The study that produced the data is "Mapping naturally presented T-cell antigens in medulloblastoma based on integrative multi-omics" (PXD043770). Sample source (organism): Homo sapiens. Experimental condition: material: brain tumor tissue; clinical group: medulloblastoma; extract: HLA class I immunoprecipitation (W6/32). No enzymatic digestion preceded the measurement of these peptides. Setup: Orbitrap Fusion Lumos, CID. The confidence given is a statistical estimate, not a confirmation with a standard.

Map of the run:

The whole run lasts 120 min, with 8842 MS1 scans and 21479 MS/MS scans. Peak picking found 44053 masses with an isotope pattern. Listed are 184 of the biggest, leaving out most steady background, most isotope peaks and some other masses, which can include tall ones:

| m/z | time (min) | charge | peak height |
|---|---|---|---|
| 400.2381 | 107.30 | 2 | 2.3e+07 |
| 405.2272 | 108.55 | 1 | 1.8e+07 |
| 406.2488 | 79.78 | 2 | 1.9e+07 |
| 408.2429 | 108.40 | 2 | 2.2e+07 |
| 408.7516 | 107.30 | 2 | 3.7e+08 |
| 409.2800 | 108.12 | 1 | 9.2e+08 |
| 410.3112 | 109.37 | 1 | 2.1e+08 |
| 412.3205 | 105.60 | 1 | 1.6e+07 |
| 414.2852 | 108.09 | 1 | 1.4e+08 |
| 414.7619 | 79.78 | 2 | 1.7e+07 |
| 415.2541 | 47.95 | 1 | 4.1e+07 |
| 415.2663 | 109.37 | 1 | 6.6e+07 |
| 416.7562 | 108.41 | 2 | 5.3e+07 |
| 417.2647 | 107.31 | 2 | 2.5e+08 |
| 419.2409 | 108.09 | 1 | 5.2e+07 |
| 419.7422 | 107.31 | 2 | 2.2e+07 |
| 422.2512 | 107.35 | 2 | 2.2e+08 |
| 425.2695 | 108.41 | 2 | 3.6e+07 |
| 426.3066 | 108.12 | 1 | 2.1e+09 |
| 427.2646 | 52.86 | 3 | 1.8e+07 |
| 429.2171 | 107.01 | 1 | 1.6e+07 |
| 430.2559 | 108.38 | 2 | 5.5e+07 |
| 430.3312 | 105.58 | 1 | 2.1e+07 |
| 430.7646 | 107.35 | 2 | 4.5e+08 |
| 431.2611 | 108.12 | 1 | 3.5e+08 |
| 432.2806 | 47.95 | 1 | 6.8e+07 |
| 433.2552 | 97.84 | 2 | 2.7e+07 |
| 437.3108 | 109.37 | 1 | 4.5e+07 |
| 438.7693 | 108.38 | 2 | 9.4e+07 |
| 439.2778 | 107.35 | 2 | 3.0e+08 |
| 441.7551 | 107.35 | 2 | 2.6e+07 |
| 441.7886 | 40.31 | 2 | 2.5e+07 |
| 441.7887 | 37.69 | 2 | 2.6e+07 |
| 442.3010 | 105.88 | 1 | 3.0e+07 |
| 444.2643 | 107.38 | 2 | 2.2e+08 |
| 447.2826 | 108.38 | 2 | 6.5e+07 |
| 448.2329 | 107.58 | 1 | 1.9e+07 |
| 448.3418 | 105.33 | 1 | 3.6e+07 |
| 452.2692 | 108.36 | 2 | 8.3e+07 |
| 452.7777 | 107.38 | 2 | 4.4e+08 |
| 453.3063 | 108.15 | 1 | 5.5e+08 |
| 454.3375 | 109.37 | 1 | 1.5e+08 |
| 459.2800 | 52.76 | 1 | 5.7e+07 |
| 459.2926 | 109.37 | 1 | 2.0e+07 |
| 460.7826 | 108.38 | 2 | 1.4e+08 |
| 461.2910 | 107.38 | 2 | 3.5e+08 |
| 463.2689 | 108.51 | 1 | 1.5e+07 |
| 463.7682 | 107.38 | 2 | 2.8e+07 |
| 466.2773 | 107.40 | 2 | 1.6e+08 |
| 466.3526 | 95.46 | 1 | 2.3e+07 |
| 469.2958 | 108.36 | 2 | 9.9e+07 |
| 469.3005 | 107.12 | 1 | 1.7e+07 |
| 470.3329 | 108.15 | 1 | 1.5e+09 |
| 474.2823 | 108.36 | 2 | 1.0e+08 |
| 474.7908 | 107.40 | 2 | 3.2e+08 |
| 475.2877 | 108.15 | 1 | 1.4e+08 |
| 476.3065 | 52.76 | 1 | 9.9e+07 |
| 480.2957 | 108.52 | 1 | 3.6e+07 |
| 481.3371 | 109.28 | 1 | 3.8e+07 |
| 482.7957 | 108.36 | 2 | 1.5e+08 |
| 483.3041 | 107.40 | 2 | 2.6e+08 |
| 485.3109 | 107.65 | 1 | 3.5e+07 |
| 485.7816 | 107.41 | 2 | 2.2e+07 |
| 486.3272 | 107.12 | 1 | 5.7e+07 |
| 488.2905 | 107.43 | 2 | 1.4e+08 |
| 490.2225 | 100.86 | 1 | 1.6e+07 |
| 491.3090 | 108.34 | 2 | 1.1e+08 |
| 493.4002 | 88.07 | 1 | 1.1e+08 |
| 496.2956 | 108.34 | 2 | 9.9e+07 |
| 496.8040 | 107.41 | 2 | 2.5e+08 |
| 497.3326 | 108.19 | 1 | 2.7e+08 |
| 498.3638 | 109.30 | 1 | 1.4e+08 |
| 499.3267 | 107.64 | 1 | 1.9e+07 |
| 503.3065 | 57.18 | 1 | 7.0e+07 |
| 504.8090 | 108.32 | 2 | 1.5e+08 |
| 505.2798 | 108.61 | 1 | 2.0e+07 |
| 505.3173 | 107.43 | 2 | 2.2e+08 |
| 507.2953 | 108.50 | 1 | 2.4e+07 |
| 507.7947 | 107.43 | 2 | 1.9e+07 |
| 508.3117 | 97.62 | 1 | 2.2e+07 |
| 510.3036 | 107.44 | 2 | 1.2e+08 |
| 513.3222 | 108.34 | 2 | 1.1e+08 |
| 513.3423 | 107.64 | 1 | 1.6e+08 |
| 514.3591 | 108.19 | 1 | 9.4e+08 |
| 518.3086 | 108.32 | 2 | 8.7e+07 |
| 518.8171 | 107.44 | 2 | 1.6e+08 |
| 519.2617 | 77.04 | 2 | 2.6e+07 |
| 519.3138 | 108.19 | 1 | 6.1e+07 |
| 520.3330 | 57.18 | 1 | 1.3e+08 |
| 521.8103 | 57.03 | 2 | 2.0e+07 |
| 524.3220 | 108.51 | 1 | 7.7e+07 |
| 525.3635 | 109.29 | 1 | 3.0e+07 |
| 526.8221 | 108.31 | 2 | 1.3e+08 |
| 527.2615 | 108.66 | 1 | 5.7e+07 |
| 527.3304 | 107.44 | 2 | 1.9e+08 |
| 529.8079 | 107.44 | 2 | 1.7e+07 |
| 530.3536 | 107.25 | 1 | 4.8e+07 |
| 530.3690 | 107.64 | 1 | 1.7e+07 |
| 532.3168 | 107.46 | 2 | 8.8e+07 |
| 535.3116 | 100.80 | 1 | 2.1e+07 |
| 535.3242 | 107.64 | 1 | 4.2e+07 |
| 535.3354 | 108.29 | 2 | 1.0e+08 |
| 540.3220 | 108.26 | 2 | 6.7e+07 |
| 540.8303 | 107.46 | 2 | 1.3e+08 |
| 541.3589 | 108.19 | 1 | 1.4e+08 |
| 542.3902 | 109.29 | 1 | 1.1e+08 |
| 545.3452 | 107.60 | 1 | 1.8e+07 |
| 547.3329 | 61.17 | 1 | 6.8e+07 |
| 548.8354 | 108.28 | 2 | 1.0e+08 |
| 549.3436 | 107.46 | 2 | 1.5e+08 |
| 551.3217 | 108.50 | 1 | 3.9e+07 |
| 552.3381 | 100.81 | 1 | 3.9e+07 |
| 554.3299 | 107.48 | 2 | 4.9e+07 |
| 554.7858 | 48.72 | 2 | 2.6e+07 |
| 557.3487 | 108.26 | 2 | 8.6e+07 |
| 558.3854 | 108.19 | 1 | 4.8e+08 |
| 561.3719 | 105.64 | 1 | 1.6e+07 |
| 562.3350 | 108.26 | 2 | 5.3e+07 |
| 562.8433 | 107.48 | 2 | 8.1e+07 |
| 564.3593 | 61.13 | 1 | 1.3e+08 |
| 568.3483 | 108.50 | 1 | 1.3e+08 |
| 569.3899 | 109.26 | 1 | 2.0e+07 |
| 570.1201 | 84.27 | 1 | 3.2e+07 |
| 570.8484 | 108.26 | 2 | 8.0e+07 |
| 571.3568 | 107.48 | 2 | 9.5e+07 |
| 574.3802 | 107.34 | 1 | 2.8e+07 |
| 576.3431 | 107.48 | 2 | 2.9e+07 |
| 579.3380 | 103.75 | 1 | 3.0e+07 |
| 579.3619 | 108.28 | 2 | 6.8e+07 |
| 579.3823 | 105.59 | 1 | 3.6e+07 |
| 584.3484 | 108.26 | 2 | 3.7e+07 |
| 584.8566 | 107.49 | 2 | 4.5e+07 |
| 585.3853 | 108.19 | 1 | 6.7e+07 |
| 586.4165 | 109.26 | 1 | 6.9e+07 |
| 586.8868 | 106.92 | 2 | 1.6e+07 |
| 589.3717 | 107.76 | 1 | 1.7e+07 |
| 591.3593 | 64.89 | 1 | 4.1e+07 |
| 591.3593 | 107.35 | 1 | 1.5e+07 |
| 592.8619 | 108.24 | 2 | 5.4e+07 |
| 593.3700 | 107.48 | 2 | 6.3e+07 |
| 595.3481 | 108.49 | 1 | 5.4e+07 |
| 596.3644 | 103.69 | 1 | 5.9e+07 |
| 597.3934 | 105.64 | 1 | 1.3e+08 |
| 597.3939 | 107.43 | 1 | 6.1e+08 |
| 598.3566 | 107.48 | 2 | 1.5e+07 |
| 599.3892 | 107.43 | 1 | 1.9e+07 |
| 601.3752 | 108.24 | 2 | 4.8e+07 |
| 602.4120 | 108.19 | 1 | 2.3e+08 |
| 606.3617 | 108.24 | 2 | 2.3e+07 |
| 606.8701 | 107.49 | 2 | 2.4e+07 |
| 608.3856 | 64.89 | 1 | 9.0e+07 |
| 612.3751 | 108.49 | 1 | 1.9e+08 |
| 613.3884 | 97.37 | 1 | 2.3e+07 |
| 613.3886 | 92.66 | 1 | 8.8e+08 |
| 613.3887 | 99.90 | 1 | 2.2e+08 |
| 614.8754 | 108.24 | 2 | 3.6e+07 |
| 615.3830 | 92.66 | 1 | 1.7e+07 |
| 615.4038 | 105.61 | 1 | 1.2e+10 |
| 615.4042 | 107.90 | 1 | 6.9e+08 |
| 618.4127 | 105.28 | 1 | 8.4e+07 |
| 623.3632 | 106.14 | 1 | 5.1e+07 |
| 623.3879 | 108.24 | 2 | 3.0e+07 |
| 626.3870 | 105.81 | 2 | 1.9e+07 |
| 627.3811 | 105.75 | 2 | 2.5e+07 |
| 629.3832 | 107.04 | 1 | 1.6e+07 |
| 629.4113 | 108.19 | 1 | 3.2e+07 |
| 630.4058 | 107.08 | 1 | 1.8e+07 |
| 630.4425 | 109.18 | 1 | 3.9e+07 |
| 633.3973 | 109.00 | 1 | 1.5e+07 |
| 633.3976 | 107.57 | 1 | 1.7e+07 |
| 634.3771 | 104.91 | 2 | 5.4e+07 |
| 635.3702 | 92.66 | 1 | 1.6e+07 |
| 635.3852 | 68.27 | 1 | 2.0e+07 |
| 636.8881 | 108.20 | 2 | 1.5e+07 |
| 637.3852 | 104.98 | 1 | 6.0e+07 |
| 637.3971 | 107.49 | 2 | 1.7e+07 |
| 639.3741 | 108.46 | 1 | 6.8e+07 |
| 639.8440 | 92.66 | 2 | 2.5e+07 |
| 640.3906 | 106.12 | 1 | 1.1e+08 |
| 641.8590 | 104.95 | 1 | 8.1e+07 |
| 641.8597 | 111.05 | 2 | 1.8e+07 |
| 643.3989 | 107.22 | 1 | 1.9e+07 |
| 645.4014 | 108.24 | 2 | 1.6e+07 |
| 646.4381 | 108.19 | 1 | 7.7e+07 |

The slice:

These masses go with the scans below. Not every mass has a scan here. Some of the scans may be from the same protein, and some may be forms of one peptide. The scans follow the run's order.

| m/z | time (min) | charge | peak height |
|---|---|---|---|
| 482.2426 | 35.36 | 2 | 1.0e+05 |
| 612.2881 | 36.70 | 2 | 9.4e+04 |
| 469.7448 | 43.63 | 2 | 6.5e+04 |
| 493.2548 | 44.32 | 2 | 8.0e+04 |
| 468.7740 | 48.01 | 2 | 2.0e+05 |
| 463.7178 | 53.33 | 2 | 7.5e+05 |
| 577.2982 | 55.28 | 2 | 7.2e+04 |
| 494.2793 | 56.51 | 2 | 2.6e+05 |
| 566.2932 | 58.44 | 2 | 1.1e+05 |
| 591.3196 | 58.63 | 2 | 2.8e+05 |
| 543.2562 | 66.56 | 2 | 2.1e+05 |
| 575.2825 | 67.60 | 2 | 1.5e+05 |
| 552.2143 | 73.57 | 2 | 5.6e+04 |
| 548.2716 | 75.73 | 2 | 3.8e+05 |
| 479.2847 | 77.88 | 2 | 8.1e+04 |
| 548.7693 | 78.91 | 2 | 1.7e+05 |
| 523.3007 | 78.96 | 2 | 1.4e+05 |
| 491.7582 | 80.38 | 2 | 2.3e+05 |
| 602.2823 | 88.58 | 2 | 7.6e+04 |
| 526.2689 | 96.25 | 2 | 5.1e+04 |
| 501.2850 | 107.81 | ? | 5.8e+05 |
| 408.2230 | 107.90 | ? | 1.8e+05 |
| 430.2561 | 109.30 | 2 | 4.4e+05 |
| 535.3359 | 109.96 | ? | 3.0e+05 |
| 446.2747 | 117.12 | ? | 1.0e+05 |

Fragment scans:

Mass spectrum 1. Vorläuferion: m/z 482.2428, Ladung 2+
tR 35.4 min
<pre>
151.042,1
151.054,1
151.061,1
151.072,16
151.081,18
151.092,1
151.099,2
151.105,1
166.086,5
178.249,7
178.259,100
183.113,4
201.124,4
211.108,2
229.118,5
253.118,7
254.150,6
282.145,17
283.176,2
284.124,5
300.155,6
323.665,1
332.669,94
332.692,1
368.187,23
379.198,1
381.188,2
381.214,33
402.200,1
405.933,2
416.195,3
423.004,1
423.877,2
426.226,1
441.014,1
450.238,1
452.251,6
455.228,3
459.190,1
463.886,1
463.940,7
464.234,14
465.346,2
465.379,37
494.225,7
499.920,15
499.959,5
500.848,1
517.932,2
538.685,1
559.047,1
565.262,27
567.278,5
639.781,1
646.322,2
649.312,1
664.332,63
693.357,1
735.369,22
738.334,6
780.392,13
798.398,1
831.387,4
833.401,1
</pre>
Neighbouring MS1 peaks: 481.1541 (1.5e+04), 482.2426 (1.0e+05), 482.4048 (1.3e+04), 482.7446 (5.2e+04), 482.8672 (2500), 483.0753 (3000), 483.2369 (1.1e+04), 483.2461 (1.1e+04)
Candidate: EVAPDAKSF - very high, 99%
Assigned peaks: 166.086 (y1+), 201.124 (a2+), 211.108 (b2-H2O+), 229.118 (b2+), 253.118 (y2+), 282.145 (b3-H2O+), 284.124 (internal-APD), 300.155 (b3+), 323.665 (y6-H2O++), 332.669 (y6++), 368.187 (y7++), 379.198 (b4-H2O+), 381.214 (y3+), 402.200 (internal-DAKS), 452.251 (y4+), 494.225 (b5-H2O+), 565.262 (b6-H2O+), 567.278 (y5+), 646.322 (y6-H2O+), 664.332 (y6+), 693.357 (b7-H2O+), 735.369 (y7+), 780.392 (b8-H2O+), 798.398 (b8+)

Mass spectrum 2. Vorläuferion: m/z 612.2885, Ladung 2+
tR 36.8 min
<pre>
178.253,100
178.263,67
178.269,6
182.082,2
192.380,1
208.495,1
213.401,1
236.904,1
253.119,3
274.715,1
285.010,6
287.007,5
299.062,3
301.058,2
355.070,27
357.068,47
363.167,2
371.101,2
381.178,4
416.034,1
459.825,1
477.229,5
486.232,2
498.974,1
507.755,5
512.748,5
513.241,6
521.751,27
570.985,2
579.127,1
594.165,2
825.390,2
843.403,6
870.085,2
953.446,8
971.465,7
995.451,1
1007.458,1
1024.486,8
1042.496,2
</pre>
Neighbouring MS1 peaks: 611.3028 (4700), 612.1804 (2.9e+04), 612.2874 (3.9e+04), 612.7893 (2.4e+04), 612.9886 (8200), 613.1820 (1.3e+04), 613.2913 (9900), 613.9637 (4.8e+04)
Candidate: EVSQHVYQAY - high, 90%
Assigned peaks: 182.082 (y1+), 253.119 (y2+), 363.167 (y3-H2O+), 381.178 (y3+), 477.229 (b8-H2O++), 486.232 (b8++), 512.748 (b9-H2O++), 513.241 (b9-NH3++), 521.751 (b9++), 825.390 (b7-H2O+), 843.403 (b7+), 953.446 (b8-H2O+), 971.465 (b8+), 995.451 (y8+), 1024.486 (b9-H2O+), 1042.496 (b9+)

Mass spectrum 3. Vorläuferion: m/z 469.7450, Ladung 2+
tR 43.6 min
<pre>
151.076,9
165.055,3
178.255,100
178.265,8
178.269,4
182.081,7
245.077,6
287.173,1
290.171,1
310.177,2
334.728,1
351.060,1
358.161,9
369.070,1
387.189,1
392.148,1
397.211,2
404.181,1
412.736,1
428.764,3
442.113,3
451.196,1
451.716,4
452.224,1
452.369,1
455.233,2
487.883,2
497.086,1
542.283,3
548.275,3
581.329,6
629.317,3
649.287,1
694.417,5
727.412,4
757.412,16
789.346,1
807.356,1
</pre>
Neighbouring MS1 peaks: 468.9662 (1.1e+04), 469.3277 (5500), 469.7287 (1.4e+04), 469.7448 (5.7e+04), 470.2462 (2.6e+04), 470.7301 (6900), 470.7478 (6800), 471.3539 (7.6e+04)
Candidate: DELLASKY - very high, 99%
Assigned peaks: 182.081 (y1+), 245.077 (b2+), 287.173 (internal-ASK), 310.177 (y2+), 358.161 (b3+), 397.211 (y3+), 542.283 (b5+), 581.329 (y5+), 629.317 (b6+), 694.417 (y6+), 757.412 (b7+)

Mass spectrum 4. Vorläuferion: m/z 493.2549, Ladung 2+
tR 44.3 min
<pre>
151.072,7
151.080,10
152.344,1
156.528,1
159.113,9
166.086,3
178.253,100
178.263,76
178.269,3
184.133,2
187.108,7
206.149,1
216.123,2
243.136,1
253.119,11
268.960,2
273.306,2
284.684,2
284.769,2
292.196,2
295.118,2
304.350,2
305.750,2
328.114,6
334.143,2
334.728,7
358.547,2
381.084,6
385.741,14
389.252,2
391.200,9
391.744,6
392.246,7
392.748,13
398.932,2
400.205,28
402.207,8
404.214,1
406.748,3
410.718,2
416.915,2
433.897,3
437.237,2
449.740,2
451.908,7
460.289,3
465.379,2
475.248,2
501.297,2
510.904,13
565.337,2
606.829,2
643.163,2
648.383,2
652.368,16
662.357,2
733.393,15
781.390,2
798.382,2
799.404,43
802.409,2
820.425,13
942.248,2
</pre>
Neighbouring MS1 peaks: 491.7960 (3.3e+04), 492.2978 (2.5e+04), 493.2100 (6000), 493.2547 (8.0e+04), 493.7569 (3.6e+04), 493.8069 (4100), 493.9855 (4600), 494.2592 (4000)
Candidate: SVM[+15.9949]SKLASF - very high, 99%
Assigned peaks: 159.113 (a2+), 166.086 (y1+), 187.108 (b2+), 253.119 (y2+), 334.143 (b3+), 391.200 (y7-H2O++), 400.205 (y7++), 402.207 (b8-NH3++), 410.718 (b8++), 437.237 (y4+), 449.740 (y8++), 565.337 (y5+), 652.368 (y6+), 662.357 (b6+), 733.393 (b7+), 781.390 (y7-H2O+), 799.404 (y7+), 802.409 (b8-H2O+), 820.425 (b8+)

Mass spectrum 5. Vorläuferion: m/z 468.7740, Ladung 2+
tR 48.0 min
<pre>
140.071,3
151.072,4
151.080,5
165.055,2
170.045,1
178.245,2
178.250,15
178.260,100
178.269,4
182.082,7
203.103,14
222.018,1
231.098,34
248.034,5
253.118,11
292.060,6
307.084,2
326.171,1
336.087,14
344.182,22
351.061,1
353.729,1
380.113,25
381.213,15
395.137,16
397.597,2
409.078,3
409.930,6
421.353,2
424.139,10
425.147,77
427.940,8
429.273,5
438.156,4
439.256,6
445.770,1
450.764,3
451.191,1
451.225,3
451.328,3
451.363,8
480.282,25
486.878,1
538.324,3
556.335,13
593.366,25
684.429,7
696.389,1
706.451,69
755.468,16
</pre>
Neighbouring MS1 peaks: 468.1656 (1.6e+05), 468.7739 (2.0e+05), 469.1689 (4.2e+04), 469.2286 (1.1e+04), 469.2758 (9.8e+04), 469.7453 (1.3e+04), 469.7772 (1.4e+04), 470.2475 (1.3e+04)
Candidate: TELLVKAY - very high, 99%
Assigned peaks: 182.082 (y1+), 203.103 (a2+), 231.098 (b2+), 253.118 (y2+), 326.171 (b3-H2O+), 344.182 (b3+), 353.729 (y6++), 381.213 (y3+), 439.256 (b4-H2O+), 480.282 (y4+), 538.324 (b5-H2O+), 556.335 (b5+), 593.366 (y5+), 684.429 (b6+), 706.451 (y6+), 755.468 (b7+)

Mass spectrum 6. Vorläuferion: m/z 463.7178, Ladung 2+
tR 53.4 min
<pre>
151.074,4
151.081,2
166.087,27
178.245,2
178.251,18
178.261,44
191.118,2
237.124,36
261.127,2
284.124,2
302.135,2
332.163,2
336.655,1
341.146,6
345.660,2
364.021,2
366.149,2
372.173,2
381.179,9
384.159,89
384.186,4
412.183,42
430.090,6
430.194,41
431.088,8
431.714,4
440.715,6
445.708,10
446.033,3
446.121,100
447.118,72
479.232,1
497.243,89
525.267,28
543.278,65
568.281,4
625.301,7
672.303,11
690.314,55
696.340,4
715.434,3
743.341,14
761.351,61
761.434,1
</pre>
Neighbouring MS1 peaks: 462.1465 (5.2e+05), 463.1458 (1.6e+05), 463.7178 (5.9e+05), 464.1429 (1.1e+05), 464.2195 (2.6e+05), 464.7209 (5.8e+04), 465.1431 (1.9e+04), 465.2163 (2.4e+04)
Candidate: ETAGAIM[+15.9949]AF - very high, 99%
Assigned peaks: 166.087 (y1+), 237.124 (y2+), 261.127 (internal-IM[+15.9949]), 284.124 (b3-H2O+), 302.135 (b3+), 332.163 (internal-AIM[+15.9949]), 341.146 (b4-H2O+), 366.149 (y3-H2O+), 384.159 (y3+), 412.183 (b5-H2O+), 430.194 (b5+), 479.232 (y4-H2O+), 497.243 (y4+), 525.267 (b6-H2O+), 543.278 (b6+), 568.281 (y5+), 625.301 (y6+), 672.303 (b7-H2O+), 690.314 (b7+), 696.340 (y7+), 743.341 (b8-H2O+), 761.351 (b8+)

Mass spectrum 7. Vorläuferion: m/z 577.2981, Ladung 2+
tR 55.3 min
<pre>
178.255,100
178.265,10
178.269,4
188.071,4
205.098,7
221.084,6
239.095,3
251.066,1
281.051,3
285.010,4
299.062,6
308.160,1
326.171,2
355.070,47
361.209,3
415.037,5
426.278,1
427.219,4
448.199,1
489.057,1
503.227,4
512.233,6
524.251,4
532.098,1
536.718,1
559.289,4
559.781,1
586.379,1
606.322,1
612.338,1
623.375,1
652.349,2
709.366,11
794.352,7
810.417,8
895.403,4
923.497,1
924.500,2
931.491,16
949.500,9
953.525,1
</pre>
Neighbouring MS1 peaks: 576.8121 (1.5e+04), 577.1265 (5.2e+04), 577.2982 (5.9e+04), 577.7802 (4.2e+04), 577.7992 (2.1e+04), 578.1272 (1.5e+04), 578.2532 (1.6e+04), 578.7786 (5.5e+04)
Candidate: ETITGKYGVW - very high, 99%
Assigned peaks: 205.098 (y1+), 326.171 (b3-H2O+), 427.219 (b4-H2O+), 524.251 (y4+), 612.338 (b6-H2O+), 652.349 (y5+), 709.366 (y6+), 810.417 (y7+), 923.497 (y8+), 931.491 (b9-H2O+), 949.500 (b9+)

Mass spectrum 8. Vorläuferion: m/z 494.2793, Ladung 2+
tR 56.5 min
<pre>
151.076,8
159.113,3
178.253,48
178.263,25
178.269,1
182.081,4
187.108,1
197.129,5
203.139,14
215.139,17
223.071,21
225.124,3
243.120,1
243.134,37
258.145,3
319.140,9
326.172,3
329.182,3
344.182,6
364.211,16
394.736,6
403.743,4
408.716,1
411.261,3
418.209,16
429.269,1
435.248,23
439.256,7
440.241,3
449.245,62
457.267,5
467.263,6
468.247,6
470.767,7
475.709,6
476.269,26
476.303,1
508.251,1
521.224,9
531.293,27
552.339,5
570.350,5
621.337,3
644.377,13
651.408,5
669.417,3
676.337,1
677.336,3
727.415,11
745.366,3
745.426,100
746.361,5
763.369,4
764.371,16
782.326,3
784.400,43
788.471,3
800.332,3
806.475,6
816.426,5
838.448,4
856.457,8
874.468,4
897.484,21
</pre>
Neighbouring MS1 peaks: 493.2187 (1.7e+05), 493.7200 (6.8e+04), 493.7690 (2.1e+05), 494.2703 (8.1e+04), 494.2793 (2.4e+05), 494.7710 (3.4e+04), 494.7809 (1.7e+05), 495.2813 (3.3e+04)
Candidate: IETLIVHY - very high, 99%
Assigned peaks: 182.081 (y1+), 215.139 (a2+), 225.124 (b2-H2O+), 243.134 (b2+), 319.140 (y2+), 326.172 (b3-H2O+), 344.182 (b3+), 364.211 (y6-H2O++), 394.736 (b7-H2O++), 403.743 (b7++), 418.209 (y3+), 429.269 (a4+), 439.256 (b4-H2O+), 457.267 (b4+), 531.293 (y4+), 552.339 (b5-H2O+), 570.350 (b5+), 644.377 (y5+), 651.408 (b6-H2O+), 669.417 (b6+), 727.415 (y6-H2O+), 745.426 (y6+), 788.471 (b7-H2O+), 806.475 (b7+), 856.457 (y7-H2O+), 874.468 (y7+)

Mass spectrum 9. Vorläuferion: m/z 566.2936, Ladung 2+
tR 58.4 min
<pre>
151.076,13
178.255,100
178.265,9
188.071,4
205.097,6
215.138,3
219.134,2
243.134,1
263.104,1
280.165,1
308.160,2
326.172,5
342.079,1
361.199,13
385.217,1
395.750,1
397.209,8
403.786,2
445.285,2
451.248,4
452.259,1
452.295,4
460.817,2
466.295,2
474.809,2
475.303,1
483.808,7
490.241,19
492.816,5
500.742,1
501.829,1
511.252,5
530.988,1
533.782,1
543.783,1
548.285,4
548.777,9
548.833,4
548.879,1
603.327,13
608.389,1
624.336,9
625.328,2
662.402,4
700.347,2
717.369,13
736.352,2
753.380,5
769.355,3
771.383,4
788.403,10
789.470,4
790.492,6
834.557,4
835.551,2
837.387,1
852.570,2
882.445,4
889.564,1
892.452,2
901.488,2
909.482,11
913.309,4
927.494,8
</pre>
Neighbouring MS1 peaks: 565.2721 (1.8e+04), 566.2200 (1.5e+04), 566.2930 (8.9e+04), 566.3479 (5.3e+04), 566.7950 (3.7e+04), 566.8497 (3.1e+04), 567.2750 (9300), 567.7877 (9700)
Candidate: ETIANLERW - very high, 99%
Assigned peaks: 205.097 (y1+), 326.172 (b3-H2O+), 361.199 (y2+), 397.209 (b4-H2O+), 451.248 (y7++), 490.241 (y3+), 511.252 (b5-H2O+), 603.327 (y4+), 624.336 (b6-H2O+), 625.328 (b6-NH3+), 700.347 (y5-NH3+), 717.369 (y5+), 753.380 (b7-H2O+), 771.383 (b7+), 788.403 (y6+), 901.488 (y7+), 909.482 (b8-H2O+), 927.494 (b8+)
Further peaks fit a co-eluting peptide: ELVKRILNF [z=2] - 243.134 (b2+), 662.402 (y5+), 790.492 (y6+), 852.570 (b7+), 889.564 (y7+)

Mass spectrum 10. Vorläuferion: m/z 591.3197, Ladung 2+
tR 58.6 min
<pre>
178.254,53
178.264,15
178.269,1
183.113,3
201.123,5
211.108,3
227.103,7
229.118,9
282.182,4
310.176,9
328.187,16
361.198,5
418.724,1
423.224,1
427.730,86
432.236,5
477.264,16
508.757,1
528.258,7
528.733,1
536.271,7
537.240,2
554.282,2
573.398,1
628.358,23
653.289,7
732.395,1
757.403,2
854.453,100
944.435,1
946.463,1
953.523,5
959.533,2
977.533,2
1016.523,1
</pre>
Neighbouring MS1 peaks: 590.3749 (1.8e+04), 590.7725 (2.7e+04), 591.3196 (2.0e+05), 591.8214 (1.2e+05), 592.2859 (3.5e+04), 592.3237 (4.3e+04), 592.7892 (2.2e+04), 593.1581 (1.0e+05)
Candidate: EVVPEPVARW - very high, 99%
Assigned peaks: 201.123 (a2+), 211.108 (b2-H2O+), 227.103 (internal-PE), 229.118 (b2+), 310.176 (b3-H2O+), 328.187 (b3+), 361.198 (y2+), 418.724 (y7-H2O++), 423.224 (internal-VPEP), 427.730 (y7++), 432.236 (y3+), 477.264 (y8++), 536.271 (b5-H2O+), 554.282 (b5+), 628.358 (y5+), 732.395 (b7-H2O+), 757.403 (y6+), 854.453 (y7+), 953.523 (y8+), 959.533 (b9-H2O+), 977.533 (b9+)

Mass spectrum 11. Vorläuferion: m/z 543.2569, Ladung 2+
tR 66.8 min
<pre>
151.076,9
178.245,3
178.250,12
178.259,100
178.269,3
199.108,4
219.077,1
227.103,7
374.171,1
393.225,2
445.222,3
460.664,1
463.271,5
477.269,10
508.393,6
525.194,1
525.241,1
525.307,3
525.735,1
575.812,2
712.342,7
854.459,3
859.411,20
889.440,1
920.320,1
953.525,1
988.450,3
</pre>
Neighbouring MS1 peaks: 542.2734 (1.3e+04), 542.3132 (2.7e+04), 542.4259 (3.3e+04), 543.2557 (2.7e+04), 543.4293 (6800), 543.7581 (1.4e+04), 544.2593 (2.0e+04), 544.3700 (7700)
Candidate: PEFGDFARF - very high, 99%
Assigned peaks: 199.108 (a2+), 227.103 (b2+), 374.171 (b3+), 393.225 (y3+), 712.342 (y6+), 859.411 (y7+), 988.450 (y8+)

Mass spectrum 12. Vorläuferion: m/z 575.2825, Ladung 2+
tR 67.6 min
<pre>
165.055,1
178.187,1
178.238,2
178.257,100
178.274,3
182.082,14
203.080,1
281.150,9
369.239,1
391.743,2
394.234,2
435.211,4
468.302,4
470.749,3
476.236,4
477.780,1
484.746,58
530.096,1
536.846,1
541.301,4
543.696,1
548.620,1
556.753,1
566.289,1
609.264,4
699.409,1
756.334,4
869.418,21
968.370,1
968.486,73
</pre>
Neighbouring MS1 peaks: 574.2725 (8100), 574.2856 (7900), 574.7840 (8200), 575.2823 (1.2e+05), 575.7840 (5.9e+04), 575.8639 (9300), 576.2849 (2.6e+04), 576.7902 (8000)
Candidate: DEHVQFLVY - very high, 99%
Assigned peaks: 182.082 (y1+), 281.150 (y2+), 394.234 (y3+), 435.211 (b7++), 476.236 (b8-NH3++), 484.746 (b8++), 541.301 (y4+), 609.264 (b5+), 756.334 (b6+), 869.418 (b7+), 968.486 (b8+)

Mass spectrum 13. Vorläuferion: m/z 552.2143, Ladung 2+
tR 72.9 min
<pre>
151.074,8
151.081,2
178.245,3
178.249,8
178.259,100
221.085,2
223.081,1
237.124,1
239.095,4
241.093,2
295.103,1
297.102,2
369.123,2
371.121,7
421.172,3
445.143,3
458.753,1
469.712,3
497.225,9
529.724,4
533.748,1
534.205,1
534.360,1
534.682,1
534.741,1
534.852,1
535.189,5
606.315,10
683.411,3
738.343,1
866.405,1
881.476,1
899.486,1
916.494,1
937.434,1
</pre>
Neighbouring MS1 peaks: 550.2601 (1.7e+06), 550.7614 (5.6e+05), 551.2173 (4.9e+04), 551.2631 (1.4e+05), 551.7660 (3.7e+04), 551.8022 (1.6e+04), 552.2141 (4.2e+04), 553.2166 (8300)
Candidate: no reliable match

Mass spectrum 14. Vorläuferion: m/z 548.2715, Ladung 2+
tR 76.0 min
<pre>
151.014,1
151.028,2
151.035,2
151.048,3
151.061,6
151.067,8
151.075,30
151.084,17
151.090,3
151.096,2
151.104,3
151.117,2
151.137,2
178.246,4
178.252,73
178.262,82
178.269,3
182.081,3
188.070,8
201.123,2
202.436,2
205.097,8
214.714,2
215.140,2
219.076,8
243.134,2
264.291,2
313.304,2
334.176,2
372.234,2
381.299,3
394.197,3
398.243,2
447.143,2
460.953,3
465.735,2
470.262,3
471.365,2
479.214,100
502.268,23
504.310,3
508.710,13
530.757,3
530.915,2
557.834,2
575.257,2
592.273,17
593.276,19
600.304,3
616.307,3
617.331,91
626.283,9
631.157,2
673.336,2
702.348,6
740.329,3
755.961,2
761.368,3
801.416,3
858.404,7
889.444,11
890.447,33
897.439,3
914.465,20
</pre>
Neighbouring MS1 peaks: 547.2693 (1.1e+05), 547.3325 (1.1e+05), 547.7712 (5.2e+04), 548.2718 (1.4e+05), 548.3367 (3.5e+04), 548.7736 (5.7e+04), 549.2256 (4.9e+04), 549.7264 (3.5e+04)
Candidate: IEINFPAEY - very high, 99%
Assigned peaks: 182.081 (y1+), 215.140 (a2+), 243.134 (b2+), 470.262 (b4+), 479.214 (y4+), 600.304 (b5-NH3+), 617.331 (b5+), 626.283 (y5+), 740.329 (y6+), 897.439 (b8-NH3+), 914.465 (b8+)

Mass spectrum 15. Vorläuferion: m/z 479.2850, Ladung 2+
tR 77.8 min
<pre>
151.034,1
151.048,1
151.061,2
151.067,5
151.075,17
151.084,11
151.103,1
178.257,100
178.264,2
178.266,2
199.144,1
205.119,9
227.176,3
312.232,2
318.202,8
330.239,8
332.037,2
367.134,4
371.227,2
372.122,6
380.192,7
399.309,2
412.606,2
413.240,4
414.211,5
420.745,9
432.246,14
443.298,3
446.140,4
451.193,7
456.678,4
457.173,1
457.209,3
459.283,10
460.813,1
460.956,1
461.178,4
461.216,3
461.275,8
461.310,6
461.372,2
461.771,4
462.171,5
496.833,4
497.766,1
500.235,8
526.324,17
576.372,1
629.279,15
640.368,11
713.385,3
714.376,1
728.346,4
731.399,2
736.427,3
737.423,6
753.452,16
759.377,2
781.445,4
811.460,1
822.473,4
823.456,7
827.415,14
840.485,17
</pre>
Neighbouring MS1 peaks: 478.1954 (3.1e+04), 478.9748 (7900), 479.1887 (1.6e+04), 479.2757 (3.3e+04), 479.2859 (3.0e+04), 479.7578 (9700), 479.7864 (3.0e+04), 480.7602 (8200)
Candidate: ILADLNLSV - very high, 99%
Assigned peaks: 205.119 (y2+), 227.176 (b2+), 318.202 (y3+), 413.240 (b4+), 432.246 (y4+), 526.324 (b5+), 640.368 (b6+), 713.385 (y7-H2O+), 731.399 (y7+), 736.427 (b7-NH3+), 753.452 (b7+), 822.473 (b8-H2O+), 823.456 (b8-NH3+), 840.485 (b8+)

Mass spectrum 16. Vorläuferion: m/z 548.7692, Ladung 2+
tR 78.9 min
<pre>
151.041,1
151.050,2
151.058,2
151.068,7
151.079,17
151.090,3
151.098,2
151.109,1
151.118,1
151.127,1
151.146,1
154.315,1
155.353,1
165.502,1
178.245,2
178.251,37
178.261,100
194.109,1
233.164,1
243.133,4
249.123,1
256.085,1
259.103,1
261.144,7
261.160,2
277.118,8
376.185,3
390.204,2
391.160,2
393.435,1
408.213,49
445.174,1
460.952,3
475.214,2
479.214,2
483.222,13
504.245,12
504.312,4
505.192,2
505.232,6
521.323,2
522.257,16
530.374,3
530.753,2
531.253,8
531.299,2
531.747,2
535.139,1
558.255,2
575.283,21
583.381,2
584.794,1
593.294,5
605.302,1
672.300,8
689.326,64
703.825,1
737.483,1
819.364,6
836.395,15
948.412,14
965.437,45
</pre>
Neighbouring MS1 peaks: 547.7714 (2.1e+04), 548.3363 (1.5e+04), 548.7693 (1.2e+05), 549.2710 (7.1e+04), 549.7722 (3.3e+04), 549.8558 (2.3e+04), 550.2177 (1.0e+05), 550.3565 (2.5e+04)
Candidate: FLDQANFEL - very high, 99%
Assigned peaks: 233.164 (a2+), 243.133 (y2-H2O+), 249.123 (internal-FE-CO), 261.144 (y2+), 261.160 (b2+), 277.118 (internal-FE), 376.185 (b3+), 390.204 (y3-H2O+), 391.160 (internal-NFE), 408.213 (y3+), 504.245 (b4+), 505.232 (y4-NH3+), 522.257 (y4+), 558.255 (b5-NH3+), 575.283 (b5+), 593.294 (y5+), 672.300 (b6-NH3+), 689.326 (b6+), 819.364 (b7-NH3+), 836.395 (b7+), 948.412 (b8-NH3+), 965.437 (b8+)

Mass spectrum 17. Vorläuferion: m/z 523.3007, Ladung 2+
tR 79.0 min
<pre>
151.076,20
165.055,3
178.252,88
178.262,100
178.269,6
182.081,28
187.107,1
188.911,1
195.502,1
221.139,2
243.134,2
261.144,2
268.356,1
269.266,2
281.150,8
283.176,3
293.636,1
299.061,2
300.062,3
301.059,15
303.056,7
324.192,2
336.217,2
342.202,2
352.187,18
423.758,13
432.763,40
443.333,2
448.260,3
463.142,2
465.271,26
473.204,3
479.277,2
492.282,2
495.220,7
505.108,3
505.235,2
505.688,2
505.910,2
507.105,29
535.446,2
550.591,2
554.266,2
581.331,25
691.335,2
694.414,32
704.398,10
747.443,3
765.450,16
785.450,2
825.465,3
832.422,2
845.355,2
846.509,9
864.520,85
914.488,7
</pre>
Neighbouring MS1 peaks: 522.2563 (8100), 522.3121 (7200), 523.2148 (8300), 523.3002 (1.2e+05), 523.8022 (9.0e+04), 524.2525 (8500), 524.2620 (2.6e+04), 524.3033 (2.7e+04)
Candidate: EVLPAALAVY - very high, 99%
Assigned peaks: 182.081 (y1+), 281.150 (y2+), 324.192 (b3-H2O+), 342.202 (b3+), 352.187 (y3+), 465.271 (y4+), 492.282 (b5-H2O+), 581.331 (b6+), 694.414 (b7+), 704.398 (y7+), 747.443 (b8-H2O+), 765.450 (b8+), 846.509 (b9-H2O+), 864.520 (b9+)

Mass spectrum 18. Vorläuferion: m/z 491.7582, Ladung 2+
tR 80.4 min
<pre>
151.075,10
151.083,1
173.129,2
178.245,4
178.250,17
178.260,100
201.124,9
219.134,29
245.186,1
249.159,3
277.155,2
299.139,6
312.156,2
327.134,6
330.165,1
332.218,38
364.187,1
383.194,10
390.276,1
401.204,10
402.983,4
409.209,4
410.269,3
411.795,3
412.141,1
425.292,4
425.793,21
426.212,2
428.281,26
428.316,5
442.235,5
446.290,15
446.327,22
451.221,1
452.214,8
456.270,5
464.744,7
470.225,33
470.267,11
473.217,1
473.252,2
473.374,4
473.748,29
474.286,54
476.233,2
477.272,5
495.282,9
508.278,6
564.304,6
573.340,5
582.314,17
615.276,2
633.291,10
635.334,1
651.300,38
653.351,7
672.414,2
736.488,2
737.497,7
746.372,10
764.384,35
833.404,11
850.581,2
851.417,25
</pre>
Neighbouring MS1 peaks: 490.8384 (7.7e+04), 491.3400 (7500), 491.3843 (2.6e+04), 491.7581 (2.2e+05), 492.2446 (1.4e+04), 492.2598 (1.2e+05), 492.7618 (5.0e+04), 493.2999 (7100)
Candidate: ESIASYLSL - very high, 99%
Assigned peaks: 201.124 (y2-H2O+), 219.134 (y2+), 249.159 (internal-YL-CO), 277.155 (internal-YL), 312.156 (b3-H2O+), 330.165 (b3+), 332.218 (y3+), 364.187 (internal-SYL), 383.194 (b4-H2O+), 401.204 (b4+), 451.221 (internal-SYLS), 470.225 (b5-H2O+), 477.272 (y4-H2O+), 495.282 (y4+), 564.304 (y5-H2O+), 582.314 (y5+), 633.291 (b6-H2O+), 651.300 (b6+), 653.351 (y6+), 746.372 (b7-H2O+), 764.384 (b7+), 833.404 (b8-H2O+), 851.417 (b8+)

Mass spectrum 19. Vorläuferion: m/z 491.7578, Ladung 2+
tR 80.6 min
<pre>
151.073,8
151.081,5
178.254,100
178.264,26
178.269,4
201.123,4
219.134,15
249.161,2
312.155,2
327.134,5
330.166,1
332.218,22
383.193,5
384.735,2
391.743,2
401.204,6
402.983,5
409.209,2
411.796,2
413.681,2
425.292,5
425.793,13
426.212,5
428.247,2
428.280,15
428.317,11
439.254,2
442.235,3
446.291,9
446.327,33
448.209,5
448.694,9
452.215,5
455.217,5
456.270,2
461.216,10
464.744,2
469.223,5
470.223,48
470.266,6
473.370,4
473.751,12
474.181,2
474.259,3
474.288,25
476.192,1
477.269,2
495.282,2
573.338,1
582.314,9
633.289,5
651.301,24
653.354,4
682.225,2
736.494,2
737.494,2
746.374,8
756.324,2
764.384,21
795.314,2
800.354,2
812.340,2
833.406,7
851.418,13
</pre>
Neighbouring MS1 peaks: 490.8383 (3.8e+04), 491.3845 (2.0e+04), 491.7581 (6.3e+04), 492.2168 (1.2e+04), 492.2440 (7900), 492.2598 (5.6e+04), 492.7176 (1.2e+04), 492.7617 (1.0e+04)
Same precursor as scan 18 and at about the same time. Shared peaks include that scan's b6+, b7+, b8+, y2+, y3+, y4+, y5+ and y6+.
Candidate: ESIASYLSL - very high, 99%
Assigned peaks: 201.123 (y2-H2O+), 219.134 (y2+), 312.155 (b3-H2O+), 330.166 (b3+), 332.218 (y3+), 383.193 (b4-H2O+), 401.204 (b4+), 470.223 (b5-H2O+), 477.269 (y4-H2O+), 495.282 (y4+), 582.314 (y5+), 633.289 (b6-H2O+), 651.301 (b6+), 653.354 (y6+), 746.374 (b7-H2O+), 764.384 (b7+), 833.406 (b8-H2O+), 851.418 (b8+)

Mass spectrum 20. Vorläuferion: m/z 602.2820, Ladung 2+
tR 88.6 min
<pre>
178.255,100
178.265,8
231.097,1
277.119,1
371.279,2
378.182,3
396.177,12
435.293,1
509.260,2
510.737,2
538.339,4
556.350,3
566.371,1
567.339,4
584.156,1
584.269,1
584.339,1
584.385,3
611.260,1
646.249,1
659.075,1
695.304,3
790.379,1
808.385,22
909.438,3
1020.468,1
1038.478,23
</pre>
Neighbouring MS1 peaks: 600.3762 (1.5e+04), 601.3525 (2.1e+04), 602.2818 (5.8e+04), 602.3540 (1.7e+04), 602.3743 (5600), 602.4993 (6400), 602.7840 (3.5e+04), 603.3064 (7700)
Candidate: FTFPSDITEF - high, 90%
Assigned peaks: 277.119 (y2-H2O+), 378.182 (b3-H2O+), 396.177 (y3+), 509.260 (y4+), 695.304 (b6+), 790.379 (b7-H2O+), 808.385 (b7+), 909.438 (b8+), 1020.468 (b9-H2O+), 1038.478 (b9+)

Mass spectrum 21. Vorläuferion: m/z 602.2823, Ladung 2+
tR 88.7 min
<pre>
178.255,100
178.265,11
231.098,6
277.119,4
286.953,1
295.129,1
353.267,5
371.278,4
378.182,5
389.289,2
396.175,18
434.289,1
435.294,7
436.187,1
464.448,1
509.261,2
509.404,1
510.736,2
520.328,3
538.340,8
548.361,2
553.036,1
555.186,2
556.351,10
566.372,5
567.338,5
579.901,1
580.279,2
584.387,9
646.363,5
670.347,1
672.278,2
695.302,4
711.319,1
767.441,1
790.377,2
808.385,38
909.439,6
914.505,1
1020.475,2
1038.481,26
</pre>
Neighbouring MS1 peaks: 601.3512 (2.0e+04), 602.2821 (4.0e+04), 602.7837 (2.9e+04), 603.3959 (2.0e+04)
Same precursor as scan 20 and at about the same time. Recurring here: that scan's b6+, b7+, b8+, b9+, y3+ and y4+.
Candidate: FTFPSDITEF - very high, 99%
Assigned peaks: 277.119 (y2-H2O+), 295.129 (y2+), 378.182 (b3-H2O+), 396.175 (y3+), 509.261 (y4+), 580.279 (b5+), 695.302 (b6+), 711.319 (y6+), 790.377 (b7-H2O+), 808.385 (b7+), 909.439 (b8+), 1020.475 (b9-H2O+), 1038.481 (b9+)

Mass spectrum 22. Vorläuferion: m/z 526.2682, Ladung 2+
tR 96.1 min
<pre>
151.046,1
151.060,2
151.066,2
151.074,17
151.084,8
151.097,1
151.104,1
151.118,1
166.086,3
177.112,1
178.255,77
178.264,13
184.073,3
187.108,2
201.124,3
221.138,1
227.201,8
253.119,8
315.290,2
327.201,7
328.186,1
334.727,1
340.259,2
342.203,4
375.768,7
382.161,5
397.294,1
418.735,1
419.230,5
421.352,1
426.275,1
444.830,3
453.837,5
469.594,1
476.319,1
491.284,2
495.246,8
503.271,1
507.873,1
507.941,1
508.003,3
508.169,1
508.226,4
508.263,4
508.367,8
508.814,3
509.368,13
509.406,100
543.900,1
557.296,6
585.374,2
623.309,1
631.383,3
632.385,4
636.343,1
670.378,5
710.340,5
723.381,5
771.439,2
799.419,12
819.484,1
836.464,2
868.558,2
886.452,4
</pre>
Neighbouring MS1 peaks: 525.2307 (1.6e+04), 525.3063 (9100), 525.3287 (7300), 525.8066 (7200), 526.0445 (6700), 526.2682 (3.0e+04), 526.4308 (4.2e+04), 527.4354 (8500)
Candidate: DLISQLESF - very high, 99%
Assigned peaks: 166.086 (y1+), 201.124 (a2+), 253.119 (y2+), 342.203 (b3+), 382.161 (y3+), 495.246 (y4+), 557.296 (b5+), 623.309 (y5+), 670.378 (b6+), 710.340 (y6+), 799.419 (b7+), 886.452 (b8+)

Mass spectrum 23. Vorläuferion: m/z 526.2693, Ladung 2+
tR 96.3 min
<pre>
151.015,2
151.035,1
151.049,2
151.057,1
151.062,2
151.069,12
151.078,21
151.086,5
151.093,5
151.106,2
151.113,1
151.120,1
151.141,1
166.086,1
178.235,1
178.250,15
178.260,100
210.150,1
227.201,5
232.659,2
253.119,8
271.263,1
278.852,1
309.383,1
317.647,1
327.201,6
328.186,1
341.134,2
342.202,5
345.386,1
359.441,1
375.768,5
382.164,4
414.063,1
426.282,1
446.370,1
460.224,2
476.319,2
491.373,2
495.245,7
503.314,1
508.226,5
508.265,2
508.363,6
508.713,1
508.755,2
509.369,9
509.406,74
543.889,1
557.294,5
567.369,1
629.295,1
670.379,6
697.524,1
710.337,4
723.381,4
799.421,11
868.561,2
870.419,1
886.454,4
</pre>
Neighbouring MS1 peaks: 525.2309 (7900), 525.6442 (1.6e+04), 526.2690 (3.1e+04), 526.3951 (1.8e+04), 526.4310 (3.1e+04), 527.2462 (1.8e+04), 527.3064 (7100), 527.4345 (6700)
The same precursor as scan 22 and at about the same time. Recurring here: scan 22's b6+, b7+, b8+, y1+, y2+, y3+, y4+ and y6+.
Candidate: DLISQLESF - high, 90%
Assigned peaks: 166.086 (y1+), 253.119 (y2+), 342.202 (b3+), 382.164 (y3+), 495.245 (y4+), 557.294 (b5+), 670.379 (b6+), 710.337 (y6+), 799.421 (b7+), 886.454 (b8+)

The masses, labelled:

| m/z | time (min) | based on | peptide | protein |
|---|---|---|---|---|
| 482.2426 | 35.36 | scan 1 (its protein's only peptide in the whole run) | EVAPDAKSF | LGALS1 (rests on one peptide) |
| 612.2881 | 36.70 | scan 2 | EVSQHVYQAY | AP1B1 |
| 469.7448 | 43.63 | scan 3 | DELLASKY | RGS2 |
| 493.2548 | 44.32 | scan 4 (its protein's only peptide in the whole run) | SVM[+15.9949]SKLASF | PARP14 (rests on one peptide) |
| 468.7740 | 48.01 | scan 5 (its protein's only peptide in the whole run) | TELLVKAY | SGPL1 (rests on one peptide) |
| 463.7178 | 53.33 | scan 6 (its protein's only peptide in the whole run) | ETAGAIM[+15.9949]AF | SLC29A1 (rests on one peptide) |
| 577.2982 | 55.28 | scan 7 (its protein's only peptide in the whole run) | ETITGKYGVW | MYOC (rests on one peptide) |
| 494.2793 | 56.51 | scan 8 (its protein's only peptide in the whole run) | IETLIVHY | ARHGAP45 (rests on one peptide) |
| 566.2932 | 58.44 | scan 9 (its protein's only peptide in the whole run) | ETIANLERW | ARC (rests on one peptide) |
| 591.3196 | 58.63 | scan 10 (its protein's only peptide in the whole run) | EVVPEPVARW | DCK (rests on one peptide) |
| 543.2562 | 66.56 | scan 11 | PEFGDFARF | HLA-DOA |
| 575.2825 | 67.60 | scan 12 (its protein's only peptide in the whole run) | DEHVQFLVY | MAPK11 (rests on one peptide) |
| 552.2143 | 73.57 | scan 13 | unknown | - |
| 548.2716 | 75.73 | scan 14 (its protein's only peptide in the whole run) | IEINFPAEY | UBE2L3 (or a close relative) (rests on one peptide) |
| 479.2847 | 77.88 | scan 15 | ILADLNLSV | IPO9 |
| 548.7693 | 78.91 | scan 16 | FLDQANFEL | DOCK1 |
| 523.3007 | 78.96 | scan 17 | EVLPAALAVY | RNF213 |
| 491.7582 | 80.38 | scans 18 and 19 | ESIASYLSL | SLA |
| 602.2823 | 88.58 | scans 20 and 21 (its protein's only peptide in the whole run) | FTFPSDITEF | NEPRO (rests on one peptide) |
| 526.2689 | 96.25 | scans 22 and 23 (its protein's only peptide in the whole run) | DLISQLESF | JCAD (rests on one peptide) |
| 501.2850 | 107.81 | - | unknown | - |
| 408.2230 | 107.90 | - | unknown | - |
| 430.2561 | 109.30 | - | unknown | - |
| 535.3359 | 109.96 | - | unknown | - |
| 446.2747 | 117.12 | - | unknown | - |